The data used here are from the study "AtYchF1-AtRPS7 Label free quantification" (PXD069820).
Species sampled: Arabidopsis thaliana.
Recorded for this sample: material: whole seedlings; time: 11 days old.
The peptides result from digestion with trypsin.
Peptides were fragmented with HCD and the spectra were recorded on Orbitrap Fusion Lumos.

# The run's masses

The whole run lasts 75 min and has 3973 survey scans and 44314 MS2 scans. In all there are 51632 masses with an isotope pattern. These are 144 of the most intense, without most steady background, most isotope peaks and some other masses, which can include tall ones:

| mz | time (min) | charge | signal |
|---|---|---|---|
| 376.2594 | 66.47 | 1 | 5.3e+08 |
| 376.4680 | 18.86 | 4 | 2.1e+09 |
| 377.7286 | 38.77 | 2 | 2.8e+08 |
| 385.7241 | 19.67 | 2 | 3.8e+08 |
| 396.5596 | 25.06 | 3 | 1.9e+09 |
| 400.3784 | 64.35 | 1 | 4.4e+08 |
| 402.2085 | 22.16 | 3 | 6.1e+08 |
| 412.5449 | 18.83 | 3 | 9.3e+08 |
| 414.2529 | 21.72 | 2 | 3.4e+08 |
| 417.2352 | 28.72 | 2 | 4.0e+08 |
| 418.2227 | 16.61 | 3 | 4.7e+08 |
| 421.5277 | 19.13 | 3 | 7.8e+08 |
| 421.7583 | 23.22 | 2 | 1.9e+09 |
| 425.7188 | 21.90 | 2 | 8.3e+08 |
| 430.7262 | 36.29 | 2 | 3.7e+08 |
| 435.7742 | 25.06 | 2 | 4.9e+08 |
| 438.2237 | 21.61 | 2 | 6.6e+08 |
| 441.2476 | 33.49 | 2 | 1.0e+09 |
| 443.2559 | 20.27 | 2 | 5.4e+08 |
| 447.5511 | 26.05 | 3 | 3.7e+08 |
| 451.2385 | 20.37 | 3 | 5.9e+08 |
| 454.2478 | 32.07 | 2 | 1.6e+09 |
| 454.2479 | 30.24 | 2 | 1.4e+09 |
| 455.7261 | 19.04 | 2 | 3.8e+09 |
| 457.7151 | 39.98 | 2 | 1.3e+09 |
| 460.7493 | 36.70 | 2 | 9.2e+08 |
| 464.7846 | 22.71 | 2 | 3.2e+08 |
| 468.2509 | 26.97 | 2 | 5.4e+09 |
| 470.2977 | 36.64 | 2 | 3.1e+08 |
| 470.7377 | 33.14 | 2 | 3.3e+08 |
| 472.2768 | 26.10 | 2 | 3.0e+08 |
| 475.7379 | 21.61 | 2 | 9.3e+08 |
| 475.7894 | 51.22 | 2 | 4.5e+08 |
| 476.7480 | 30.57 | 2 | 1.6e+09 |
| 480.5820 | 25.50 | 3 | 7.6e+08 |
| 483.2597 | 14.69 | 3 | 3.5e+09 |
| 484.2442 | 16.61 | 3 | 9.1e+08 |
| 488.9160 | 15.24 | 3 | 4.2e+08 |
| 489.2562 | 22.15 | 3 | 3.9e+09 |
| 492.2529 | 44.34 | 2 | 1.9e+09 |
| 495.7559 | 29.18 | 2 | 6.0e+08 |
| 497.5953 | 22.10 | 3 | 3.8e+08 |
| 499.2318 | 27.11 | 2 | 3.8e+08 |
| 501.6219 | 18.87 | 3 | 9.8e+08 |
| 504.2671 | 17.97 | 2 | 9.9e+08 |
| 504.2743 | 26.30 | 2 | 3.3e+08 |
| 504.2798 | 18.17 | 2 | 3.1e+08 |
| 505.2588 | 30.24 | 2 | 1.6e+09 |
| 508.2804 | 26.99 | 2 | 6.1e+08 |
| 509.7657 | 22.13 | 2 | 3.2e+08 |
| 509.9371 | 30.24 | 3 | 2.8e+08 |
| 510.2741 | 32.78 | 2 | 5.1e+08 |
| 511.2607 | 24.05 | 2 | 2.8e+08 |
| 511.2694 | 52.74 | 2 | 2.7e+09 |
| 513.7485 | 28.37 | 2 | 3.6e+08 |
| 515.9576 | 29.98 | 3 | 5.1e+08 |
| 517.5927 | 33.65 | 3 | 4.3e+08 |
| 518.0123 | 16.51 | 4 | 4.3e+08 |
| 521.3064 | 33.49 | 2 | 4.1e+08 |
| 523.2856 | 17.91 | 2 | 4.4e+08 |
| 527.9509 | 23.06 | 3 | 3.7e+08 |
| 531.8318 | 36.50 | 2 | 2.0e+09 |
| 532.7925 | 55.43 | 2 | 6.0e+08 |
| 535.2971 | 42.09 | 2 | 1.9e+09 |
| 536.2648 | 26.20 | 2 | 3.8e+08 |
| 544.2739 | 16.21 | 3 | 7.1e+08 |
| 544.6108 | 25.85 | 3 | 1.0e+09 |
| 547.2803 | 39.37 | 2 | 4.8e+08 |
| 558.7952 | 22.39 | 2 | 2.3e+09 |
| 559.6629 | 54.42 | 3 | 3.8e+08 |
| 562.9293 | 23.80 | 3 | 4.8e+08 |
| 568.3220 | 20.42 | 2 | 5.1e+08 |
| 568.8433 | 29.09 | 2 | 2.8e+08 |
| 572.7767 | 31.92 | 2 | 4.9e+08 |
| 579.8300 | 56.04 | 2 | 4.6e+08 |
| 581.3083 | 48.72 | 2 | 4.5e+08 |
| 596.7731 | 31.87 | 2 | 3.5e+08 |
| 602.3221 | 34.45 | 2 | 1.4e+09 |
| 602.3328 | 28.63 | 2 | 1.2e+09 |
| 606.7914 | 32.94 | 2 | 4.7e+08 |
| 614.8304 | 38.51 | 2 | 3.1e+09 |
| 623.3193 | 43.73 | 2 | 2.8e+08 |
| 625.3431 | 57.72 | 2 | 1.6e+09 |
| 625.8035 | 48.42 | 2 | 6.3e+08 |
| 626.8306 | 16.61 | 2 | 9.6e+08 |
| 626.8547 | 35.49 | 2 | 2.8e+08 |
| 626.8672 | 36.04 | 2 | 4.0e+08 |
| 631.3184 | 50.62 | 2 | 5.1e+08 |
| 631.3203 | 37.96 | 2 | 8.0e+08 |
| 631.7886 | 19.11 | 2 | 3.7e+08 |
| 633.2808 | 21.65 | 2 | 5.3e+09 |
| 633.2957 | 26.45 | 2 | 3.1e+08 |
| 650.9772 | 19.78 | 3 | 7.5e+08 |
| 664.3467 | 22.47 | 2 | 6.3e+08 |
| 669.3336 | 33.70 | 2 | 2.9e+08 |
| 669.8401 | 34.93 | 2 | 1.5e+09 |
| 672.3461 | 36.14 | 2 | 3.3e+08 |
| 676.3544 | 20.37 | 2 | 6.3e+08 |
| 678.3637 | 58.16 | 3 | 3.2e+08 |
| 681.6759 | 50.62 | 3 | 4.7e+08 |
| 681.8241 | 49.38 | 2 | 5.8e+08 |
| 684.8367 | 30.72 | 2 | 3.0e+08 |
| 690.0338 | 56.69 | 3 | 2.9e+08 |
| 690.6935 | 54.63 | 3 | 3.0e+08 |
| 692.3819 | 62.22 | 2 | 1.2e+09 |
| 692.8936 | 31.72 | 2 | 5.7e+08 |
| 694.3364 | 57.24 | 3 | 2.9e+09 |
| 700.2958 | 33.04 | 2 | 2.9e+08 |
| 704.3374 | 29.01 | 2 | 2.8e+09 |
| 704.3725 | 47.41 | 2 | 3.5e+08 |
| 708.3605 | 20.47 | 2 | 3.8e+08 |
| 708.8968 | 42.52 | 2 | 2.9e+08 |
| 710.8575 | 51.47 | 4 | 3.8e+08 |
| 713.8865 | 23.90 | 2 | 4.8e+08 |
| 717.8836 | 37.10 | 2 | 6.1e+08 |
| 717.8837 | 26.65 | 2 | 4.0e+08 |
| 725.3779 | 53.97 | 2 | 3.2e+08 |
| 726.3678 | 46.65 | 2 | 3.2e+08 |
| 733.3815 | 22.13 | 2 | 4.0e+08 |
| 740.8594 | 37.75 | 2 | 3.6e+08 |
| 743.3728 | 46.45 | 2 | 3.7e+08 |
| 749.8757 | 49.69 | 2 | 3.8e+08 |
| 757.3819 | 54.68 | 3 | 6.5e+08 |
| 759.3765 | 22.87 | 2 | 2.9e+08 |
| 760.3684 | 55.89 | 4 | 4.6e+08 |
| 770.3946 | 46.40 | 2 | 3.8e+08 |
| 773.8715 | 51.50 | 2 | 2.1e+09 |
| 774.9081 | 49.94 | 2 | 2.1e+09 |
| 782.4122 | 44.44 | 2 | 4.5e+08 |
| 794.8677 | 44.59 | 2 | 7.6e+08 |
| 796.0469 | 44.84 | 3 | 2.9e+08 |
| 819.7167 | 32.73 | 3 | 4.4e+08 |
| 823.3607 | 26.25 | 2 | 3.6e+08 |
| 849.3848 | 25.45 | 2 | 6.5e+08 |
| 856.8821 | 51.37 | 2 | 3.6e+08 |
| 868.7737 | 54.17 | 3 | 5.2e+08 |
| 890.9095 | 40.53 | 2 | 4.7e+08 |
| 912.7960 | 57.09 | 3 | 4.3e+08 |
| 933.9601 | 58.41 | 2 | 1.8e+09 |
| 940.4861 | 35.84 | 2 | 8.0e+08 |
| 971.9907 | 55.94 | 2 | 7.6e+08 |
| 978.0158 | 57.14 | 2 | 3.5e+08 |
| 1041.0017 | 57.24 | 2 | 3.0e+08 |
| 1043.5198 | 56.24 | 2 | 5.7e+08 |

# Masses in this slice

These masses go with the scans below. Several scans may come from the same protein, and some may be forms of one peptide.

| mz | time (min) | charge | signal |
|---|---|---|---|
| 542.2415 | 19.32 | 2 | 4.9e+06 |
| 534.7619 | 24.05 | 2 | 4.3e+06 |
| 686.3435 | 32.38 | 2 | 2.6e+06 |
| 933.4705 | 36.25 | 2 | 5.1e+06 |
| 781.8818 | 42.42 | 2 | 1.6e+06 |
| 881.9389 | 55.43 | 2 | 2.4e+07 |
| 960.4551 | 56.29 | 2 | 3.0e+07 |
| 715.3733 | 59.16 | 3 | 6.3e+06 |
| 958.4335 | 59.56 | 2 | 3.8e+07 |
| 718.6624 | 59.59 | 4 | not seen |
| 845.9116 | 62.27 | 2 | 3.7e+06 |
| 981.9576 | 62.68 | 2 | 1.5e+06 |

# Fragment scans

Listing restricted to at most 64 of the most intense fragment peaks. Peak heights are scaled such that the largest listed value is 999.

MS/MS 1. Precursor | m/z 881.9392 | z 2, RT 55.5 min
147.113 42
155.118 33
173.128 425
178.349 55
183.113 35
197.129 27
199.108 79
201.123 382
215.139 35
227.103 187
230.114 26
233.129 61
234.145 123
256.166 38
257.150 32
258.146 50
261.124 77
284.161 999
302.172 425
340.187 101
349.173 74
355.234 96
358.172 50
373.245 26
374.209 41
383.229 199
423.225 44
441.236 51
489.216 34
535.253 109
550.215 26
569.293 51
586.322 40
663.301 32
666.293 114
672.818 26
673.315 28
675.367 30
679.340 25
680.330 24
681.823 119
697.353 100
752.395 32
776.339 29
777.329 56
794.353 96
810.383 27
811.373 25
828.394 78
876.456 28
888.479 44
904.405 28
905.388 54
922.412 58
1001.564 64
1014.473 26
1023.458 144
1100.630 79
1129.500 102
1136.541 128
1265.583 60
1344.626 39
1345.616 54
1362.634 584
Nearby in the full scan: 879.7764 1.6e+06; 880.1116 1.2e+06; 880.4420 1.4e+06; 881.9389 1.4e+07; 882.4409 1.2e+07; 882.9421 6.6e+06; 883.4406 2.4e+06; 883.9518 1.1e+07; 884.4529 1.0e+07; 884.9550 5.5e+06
Sequences that fit:
  SLTVPELTQQMWDSK, secure, 99%
From: Tubulin beta-3 chain (TUBB3, Q9ASR0) (or a close relative)
Identified fragments: 147.113 y1; 173.128 a2; 183.113 b2-H2O; 197.129 internal-VP; 199.108 internal-PE-CO; 201.123 b2; 215.139 internal-LT; 227.103 internal-PE; 230.114 internal-TQ; 234.145 y2; 284.161 b3-H2O; 302.172 b3; 340.187 internal-PEL; 349.173 y3; 358.172 internal-TQQ; 383.229 b4-H2O; 441.236 internal-PELT; 489.216 internal-TQQM; 535.253 y4; 569.293 internal-PELTQ; 666.293 y5; 672.818 y11-H2O(2+); 673.315 y11-NH3(2+); 681.823 y11(2+); 697.353 internal-PELTQQ; 776.339 y6-H2O; 777.329 y6-NH3; 794.353 y6; 904.405 y7-H2O; 905.388 y7-NH3; 922.412 y7; 1023.458 y8; 1136.541 y9; 1265.583 y10; 1344.626 y11-H2O; 1345.616 y11-NH3; 1362.634 y11

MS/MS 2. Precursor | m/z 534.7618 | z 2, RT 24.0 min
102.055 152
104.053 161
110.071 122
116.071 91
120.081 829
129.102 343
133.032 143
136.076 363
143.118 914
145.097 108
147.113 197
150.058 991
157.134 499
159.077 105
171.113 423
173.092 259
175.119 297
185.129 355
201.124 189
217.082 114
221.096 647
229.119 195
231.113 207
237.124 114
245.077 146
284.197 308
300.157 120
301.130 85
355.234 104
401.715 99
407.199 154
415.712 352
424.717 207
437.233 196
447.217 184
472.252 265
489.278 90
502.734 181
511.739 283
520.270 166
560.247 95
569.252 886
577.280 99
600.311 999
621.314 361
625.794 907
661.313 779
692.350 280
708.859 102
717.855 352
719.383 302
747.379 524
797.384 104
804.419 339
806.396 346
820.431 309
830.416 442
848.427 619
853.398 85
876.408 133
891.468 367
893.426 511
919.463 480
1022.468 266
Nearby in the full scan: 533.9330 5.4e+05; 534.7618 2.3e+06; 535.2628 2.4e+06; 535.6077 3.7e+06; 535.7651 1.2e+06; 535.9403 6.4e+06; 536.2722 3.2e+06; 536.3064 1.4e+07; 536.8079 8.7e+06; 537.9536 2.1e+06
Sequences that fit:
  RVSEQFTAM, secure, 99%
From: Tubulin beta-3 chain (TUBB3, Q9ASR0) (or a close relative)
Identified fragments: 102.055 immonium E; 104.053 immonium M; 120.081 immonium F; 150.058 y1; 221.096 y2; 415.712 b7-H2O(2+); 424.717 b7(2+); 472.252 b4; 600.311 b5; 719.383 a6; 747.379 b6; 820.431 a7; 830.416 b7-H2O; 848.427 b7; 891.468 a8; 919.463 b8

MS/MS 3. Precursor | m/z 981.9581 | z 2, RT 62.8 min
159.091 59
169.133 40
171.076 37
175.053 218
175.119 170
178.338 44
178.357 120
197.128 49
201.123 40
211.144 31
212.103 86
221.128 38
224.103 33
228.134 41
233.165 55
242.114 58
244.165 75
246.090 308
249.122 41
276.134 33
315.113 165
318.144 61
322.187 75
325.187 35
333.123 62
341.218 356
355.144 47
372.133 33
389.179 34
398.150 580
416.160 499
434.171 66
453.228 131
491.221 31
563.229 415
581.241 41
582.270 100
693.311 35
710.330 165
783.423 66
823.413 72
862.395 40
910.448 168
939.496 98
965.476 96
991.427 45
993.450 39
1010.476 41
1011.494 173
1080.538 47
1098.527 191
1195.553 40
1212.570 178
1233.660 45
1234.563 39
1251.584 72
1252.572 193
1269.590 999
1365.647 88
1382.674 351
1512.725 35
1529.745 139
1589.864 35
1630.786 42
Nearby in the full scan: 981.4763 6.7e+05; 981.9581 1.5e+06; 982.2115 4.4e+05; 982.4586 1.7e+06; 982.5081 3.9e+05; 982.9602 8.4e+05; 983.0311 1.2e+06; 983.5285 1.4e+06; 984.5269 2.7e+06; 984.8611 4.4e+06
Sequences that fit:
  [+43.0058]-MASTFIGNSTSIQEMFR, probable, 90%
From: Tubulin beta-3 chain (TUBB3, Q9ASR0) (or a close relative)
Identified fragments: 175.053 b1; 175.119 y1; 201.123 internal-SI; 221.128 internal-TF-CO; 246.090 b2; 249.122 internal-TF; 315.113 b3-H2O; 322.187 y2; 333.123 b3; 416.160 b4-H2O; 434.171 b4; 453.228 y3; 563.229 b5-H2O; 581.241 b5; 582.270 y4; 710.330 y5; 823.413 y6; 910.448 y7; 1011.494 y8; 1098.527 y9; 1195.553 y10-NH3; 1212.570 y10; 1251.584 y11-H2O; 1252.572 y11-NH3; 1269.590 y11; 1365.647 y12-NH3; 1382.674 y12; 1512.725 y13-NH3; 1529.745 y13; 1630.786 y14

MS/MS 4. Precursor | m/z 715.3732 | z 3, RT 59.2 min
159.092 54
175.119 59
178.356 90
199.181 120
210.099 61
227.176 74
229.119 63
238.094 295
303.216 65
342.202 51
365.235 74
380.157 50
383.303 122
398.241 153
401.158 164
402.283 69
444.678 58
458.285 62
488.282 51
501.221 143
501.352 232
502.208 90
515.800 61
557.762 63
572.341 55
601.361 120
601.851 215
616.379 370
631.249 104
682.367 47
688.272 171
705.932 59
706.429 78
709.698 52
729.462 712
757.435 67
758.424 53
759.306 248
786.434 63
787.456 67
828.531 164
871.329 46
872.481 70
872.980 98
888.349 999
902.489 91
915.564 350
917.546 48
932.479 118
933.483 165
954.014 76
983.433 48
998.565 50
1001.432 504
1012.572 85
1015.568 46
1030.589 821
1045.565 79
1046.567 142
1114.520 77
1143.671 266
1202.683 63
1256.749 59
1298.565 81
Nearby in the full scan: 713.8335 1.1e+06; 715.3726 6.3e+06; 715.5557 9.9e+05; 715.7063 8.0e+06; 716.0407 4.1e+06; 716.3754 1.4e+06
Sequences that fit:
  [+43.0058]-GHYTEGAELIDSVLDVVRK, favoured, 80%
From: Tubulin beta-3 chain (TUBB3, Q9ASR0) (or a close relative), if the peptide is right
Identified fragments: 199.181 internal-LI-CO; 210.099 a2; 227.176 internal-LI; 229.119 internal-ID; 238.094 b2; 303.216 y2; 342.202 internal-LID; 365.235 y6(2+); 380.157 b7(2+); 401.158 b3; 402.283 y3; 444.678 b8(2+); 458.285 y8(2+); 501.221 b9(2+); 501.352 y4; 502.208 b4; 515.800 y9(2+); 557.762 b10(2+); 572.341 y10(2+); 616.379 y5; 631.249 b5; 688.272 b6; 709.698 precursor-NH3(3+); 729.462 y6; 757.435 y14(2+); 759.306 b7; 828.531 y7; 872.481 y16(2+); 872.980 y16(2+) isotope; 888.349 b8; 915.564 y8; 954.014 y17(2+); 1001.432 b9; 1012.572 y9-H2O; 1030.589 y9; 1114.520 b10; 1143.671 y10; 1256.749 y11; 1298.565 b12-H2O

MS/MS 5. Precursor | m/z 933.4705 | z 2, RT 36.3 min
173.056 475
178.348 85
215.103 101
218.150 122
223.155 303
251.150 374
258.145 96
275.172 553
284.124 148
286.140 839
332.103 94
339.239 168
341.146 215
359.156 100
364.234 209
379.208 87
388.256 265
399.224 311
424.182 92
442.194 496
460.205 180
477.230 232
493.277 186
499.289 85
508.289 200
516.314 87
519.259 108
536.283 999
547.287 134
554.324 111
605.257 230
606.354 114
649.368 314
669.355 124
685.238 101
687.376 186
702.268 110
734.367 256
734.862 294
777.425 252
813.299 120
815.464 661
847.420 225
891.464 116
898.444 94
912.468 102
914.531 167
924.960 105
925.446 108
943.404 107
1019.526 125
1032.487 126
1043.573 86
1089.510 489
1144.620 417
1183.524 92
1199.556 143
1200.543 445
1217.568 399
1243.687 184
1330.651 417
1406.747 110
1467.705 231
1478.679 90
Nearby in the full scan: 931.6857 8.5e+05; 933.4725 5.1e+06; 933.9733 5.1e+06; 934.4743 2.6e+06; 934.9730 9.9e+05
Sequences that fit:
  [+43.0058]-EILHIQGGQC[+57.0215]GNQIGAK, probable, 90%
From: Tubulin beta-3 chain (TUBB3, Q9ASR0) (or a close relative)
Identified fragments: 173.056 b1; 218.150 y2; 223.155 internal-LH-CO; 251.150 internal-LH; 258.145 a2; 275.172 y3; 286.140 b2; 332.103 internal-C[+57.0215]GN; 364.234 internal-ILH; 379.208 internal-HIQ; 388.256 y4; 399.224 b3; 499.289 y5-NH3; 508.289 a4; 516.314 y5; 536.283 b4; 649.368 b5; 687.376 y7; 734.367 y14(2+); 734.862 y14(2+) isotope; 777.425 b6; 891.464 b8; 924.960 precursor-NH3(2+); 1019.526 b9; 1032.487 y10; 1089.510 y11; 1200.543 y12-NH3; 1217.568 y12; 1330.651 y13; 1467.705 y14; 1478.679 b13

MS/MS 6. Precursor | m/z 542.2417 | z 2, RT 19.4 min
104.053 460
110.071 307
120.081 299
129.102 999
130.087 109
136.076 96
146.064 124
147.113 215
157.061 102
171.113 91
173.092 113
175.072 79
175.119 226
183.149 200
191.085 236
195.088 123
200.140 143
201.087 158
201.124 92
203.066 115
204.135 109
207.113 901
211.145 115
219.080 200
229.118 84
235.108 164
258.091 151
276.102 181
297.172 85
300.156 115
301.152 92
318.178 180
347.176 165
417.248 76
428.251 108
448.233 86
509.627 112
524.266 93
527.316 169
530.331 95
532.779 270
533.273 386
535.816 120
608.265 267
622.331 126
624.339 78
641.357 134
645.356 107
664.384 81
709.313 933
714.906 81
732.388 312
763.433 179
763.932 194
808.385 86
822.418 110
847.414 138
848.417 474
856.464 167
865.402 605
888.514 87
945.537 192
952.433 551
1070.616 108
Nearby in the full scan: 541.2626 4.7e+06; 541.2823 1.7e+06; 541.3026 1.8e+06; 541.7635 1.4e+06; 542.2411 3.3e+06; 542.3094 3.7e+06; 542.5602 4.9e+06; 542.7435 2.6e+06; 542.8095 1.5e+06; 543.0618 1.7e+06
Sequences that fit:
  MSGVTC[+57.0215]C[+57.0215]LR, secure, 99%
From: Tubulin beta-3 chain (TUBB3, Q9ASR0) (or a close relative)
Identified fragments: 104.053 immonium M; 175.119 y1; 191.085 a2; 219.080 b2; 258.091 b3-H2O; 276.102 b3; 448.233 y3; 608.265 y4; 709.313 y5; 808.385 y6; 865.402 y7; 952.433 y8

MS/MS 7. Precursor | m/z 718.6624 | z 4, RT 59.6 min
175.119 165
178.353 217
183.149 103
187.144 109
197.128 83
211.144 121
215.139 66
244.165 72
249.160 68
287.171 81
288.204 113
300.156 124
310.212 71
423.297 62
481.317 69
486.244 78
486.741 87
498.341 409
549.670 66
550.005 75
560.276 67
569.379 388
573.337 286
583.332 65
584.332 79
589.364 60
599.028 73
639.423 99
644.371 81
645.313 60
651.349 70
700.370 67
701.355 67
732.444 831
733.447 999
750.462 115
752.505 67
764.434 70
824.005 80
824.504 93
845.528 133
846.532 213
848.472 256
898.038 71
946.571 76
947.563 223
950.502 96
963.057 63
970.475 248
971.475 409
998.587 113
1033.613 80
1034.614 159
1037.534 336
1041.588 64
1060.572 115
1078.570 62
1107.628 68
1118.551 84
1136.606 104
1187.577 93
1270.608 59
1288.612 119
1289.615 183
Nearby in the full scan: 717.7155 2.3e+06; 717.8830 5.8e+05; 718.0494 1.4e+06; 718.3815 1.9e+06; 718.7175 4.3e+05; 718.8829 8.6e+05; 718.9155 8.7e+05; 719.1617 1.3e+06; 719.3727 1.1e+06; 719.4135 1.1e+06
Sequences that fit:
  KLAVNLIPFPRLHFFMVGFAPLTSR, probable, 90%
From: Tubulin beta-3 chain (TUBB3, Q9ASR0) (or a close relative)
Identified fragments: 175.119 y1; 287.171 y5(2+); 549.670 b14(3+); 550.005 b14(3+) isotope; 573.337 y5; 639.423 b6; 644.371 y6; 750.462 b13(2+); 752.505 b7; 824.005 b14(2+); 824.504 b14(2+) isotope; 848.472 y8; 963.057 b16(2+); 1060.572 y18(2+); 1078.570 y10
Likely co-fragmented peptide: VPIIC[+57.0215]TGNDFSTLYAPLIR (3+, m/z 717.38): 197.128 b2; 288.204 y2; 310.212 b3; 423.297 b4; 498.341 y4; 569.379 y5; 583.332 b5; 732.444 y6; 845.528 y7; 946.571 y8; 970.475 b9; 1033.613 y9

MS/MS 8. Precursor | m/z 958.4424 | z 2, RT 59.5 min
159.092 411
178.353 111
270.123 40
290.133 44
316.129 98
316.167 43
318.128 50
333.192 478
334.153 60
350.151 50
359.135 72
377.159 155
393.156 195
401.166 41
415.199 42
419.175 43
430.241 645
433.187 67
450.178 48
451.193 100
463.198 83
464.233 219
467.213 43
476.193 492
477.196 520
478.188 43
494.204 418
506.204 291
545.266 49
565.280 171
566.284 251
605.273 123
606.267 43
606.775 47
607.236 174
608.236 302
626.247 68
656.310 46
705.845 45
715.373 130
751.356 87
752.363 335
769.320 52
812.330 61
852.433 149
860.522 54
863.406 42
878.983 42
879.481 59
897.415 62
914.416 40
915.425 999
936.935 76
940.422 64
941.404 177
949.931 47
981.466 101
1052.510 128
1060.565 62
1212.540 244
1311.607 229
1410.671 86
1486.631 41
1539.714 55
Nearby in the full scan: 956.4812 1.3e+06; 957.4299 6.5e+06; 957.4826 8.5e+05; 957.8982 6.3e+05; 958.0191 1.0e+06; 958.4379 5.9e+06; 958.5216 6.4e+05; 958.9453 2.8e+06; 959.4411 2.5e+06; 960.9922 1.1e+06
Sequences that fit:
  [+43.0058]-FWEVVC[+57.0215]AEHGIDPTGR, favoured, 80%
From: Tubulin beta-3 chain (TUBB3, Q9ASR0), if the peptide is right
Identified fragments: 159.092 immonium W; 333.192 y3; 377.159 b2; 415.199 internal-WEV; 430.241 y4; 506.204 b3; 545.266 y5; 605.273 b4; 606.775 y11(2+); 656.310 y12(2+); 705.845 y13(2+); 715.373 y7; 852.433 y8; 863.406 y15(2+); 949.931 precursor-NH3(2+); 981.466 y9; 1052.510 y10; 1212.540 y11; 1311.607 y12; 1410.671 y13; 1486.631 b12; 1539.714 y14

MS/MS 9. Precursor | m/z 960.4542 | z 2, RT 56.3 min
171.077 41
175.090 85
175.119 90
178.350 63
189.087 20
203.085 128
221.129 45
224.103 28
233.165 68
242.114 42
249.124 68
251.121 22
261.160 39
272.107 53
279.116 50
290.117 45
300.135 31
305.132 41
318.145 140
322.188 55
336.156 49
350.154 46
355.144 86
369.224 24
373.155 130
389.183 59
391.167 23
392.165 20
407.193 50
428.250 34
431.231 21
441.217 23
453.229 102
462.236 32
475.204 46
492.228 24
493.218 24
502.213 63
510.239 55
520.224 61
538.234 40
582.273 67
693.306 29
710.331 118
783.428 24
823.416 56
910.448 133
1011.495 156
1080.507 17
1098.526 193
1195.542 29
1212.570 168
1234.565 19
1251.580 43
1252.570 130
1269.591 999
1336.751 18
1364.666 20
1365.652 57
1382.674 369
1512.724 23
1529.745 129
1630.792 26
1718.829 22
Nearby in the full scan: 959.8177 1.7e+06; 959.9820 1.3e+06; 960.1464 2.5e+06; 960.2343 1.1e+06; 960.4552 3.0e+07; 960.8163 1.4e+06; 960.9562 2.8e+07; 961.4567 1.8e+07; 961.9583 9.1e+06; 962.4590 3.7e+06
Compared with scan 3, this peptide measures about 43.01 Da lighter. Recurring here: scan 3's y7, y8, y9, y10, y11, y12, y13 and y14. Moved by the same mass: that scan's b2 to 203.085, b3 to 290.117, b4 to 391.167, b5 to 538.234.
Sequences that fit:
  MASTFIGNSTSIQEMFR, secure, 99%
From: Tubulin beta-3 chain (TUBB3, Q9ASR0) (or a close relative)
Identified fragments: 171.077 internal-ST-H2O; 175.090 a2; 175.119 y1; 189.087 internal-ST; 203.085 b2; 221.129 internal-TF-CO; 233.165 internal-FI-CO; 249.124 internal-TF; 251.121 internal-MF-CO; 261.160 internal-FI; 272.107 b3-H2O; 279.116 internal-MF; 290.117 b3; 318.145 internal-STF-H2O; 322.188 y2; 336.156 internal-STF; 373.155 b4-H2O; 391.167 b4; 407.193 internal-ASTF; 453.229 y3; 510.239 a5; 520.224 b5-H2O; 538.234 b5; 582.273 y4; 693.306 y5-NH3; 710.331 y5; 823.416 y6; 910.448 y7; 1011.495 y8; 1080.507 y9-H2O; 1098.526 y9; 1195.542 y10-NH3; 1212.570 y10; 1251.580 y11-H2O; 1252.570 y11-NH3; 1269.591 y11; 1364.666 y12-H2O; 1365.652 y12-NH3; 1382.674 y12; 1512.724 y13-NH3; 1529.745 y13; 1630.792 y14

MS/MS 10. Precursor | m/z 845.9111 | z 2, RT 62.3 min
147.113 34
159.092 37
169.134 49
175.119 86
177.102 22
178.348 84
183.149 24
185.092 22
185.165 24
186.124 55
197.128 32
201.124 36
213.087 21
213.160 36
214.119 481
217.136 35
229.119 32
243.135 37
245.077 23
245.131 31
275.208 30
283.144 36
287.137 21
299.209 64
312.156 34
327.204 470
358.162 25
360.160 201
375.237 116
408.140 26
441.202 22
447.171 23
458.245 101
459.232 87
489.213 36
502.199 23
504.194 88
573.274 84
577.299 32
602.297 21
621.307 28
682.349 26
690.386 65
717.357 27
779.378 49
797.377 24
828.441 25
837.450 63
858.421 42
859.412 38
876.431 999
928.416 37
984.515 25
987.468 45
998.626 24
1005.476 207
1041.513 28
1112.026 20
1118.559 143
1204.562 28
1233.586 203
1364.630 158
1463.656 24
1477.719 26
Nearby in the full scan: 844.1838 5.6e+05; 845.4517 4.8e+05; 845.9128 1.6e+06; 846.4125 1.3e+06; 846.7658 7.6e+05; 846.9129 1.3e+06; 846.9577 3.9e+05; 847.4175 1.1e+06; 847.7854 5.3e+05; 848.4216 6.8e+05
Sequences that fit:
  [+43.0058]-AVLMDLEPGTMDSLR, uncertain, 45%
  [+43.0058]-AVLMDLEPGTMDSIR, uncertain, 45%
Leucine and isoleucine cannot be told apart here.
From: Tubulin beta-3 chain (TUBB3, Q9ASR0) (or a close relative)
Identified fragments under the best match: 175.119 y1; 185.165 internal-VL-CO; 186.124 a2; 201.124 internal-SL; 213.160 internal-VL; 214.119 b2; 217.136 internal-LM-CO; 229.119 internal-DL; 243.135 internal-LE; 245.131 internal-LM; 299.209 a3; 327.204 b3; 358.162 internal-DLE; 360.160 internal-LMD; 375.237 y3; 458.245 b4; 459.232 internal-VLMD; 502.199 internal-PGTMD; 573.274 b5; 621.307 y5; 779.378 y7; 858.421 y8-H2O; 859.412 y8-NH3; 876.431 y8; 987.468 y9-H2O; 1005.476 y9; 1118.559 y10; 1233.586 y11; 1364.630 y12; 1477.719 y13

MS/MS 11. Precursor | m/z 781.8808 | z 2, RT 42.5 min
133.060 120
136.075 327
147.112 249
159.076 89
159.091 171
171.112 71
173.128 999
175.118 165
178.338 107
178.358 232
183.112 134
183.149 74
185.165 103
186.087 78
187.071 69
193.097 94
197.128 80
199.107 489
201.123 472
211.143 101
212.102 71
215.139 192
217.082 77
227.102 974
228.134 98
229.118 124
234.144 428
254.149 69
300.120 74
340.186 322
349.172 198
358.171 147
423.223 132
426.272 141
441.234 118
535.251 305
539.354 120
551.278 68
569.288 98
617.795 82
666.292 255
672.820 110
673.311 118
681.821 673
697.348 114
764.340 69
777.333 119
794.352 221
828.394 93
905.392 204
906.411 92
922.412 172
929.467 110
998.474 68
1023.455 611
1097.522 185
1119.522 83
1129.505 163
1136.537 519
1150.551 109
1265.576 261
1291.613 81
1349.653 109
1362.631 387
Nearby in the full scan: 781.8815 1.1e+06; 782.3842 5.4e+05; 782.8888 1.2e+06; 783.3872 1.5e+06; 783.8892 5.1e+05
Compared with scan 1, this peptide measures about 200.12 Da lighter. Recurring here: scan 1's y5, y6, y7, y8, y9, y10, y11 and y11(2+).
Sequences that fit:
  TVPELTQQMWDSK, secure, 99%
From: Tubulin beta-3 chain (TUBB3, Q9ASR0) (or a close relative)
Identified fragments: 147.112 y1; 159.091 immonium W; 173.128 a2; 183.112 b2-H2O; 197.128 internal-VP; 199.107 internal-PE-CO; 201.123 b2; 215.139 internal-LT; 227.102 internal-PE; 234.144 y2; 340.186 internal-PEL; 349.172 y3; 358.171 internal-TQQ; 441.234 internal-PELT; 535.251 y4; 666.292 y5; 672.820 y11-H2O(2+); 673.311 y11-NH3(2+); 681.821 y11(2+); 697.348 internal-PELTQQ; 794.352 y6; 905.392 y7-NH3; 922.412 y7; 1023.455 y8; 1119.522 y9-NH3; 1136.537 y9; 1265.576 y10; 1362.631 y11

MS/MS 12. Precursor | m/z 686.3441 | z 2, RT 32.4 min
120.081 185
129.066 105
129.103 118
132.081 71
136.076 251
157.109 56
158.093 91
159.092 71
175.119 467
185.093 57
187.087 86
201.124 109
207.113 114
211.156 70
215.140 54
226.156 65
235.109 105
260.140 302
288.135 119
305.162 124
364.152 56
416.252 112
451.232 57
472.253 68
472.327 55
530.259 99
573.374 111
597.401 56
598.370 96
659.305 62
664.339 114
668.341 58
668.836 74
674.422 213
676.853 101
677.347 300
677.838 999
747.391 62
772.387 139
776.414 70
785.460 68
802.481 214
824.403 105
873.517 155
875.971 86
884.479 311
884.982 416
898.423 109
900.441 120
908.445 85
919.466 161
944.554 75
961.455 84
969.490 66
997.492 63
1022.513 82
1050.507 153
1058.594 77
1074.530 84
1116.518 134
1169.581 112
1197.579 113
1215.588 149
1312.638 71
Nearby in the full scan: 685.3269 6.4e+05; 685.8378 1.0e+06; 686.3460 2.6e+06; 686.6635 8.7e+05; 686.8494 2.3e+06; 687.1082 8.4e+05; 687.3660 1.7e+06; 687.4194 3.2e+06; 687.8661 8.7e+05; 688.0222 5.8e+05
Sequences that fit:
  RVSEQFTAMFR, secure, 99%
From: Tubulin beta-3 chain (TUBB3, Q9ASR0) (or a close relative)
Identified fragments: 120.081 immonium F; 157.109 y1-H2O; 158.093 y1-NH3; 175.119 y1; 305.162 y2-NH3; 451.232 b8-H2O(2+); 472.253 b4; 677.347 precursor-H2O(2+); 677.838 precursor-NH3(2+); 772.387 y6; 900.441 y7; 919.466 b8; 1022.513 a9; 1050.507 b9; 1116.518 y9; 1169.581 a10; 1197.579 b10; 1215.588 y10
Likely co-fragmented peptide: TWGGRPENVNAAQTTLLAR (3+, m/z 685.70): 288.135 b2; 472.327 y4; 573.374 y5; 674.422 y6; 802.481 y7; 873.517 y8; 898.423 b8; 944.554 y9; 997.492 b9; 1058.594 y10

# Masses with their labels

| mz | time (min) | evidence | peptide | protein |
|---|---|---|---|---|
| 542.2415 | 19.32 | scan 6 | MSGVTC[+57.0215]C[+57.0215]LR | TUBB3 (or a close relative) |
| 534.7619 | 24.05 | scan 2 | RVSEQFTAM | TUBB3 (or a close relative) |
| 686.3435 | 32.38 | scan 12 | RVSEQFTAMFR | TUBB3 (or a close relative) |
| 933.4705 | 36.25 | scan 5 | [+43.0058]-EILHIQGGQC[+57.0215]GNQIGAK | TUBB3 (or a close relative) |
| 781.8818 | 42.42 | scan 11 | TVPELTQQMWDSK | TUBB3 (or a close relative) |
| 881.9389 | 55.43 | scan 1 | SLTVPELTQQMWDSK | TUBB3 (or a close relative) |
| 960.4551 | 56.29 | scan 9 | MASTFIGNSTSIQEMFR | TUBB3 (or a close relative) |
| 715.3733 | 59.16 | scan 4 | [+43.0058]-GHYTEGAELIDSVLDVVRK (uncertain) | TUBB3 (or a close relative), if the peptide is right |
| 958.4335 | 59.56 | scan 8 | [+43.0058]-FWEVVC[+57.0215]AEHGIDPTGR (uncertain) | TUBB3, if the peptide is right |
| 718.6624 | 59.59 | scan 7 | KLAVNLIPFPRLHFFMVGFAPLTSR | TUBB3 (or a close relative) |
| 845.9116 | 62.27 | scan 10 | [+43.0058]-AVLMDLEPGTMDSLR (I or L uncertain) | TUBB3 (or a close relative) |
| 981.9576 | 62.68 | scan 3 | [+43.0058]-MASTFIGNSTSIQEMFR | TUBB3 (or a close relative) |

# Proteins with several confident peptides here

- Scans 1, 2, 3, 5, 6, 7, 9, 10, 11 and 12: 9 peptides of Tubulin beta-3 chain (TUBB3, Q9ASR0). These scans cover residues 3-19, 63-77, 233-241, 252-276, 283-297 and 363-390 of its 450 residues. Each could also come from a close relative. Scans 4 and 8 may belong here too.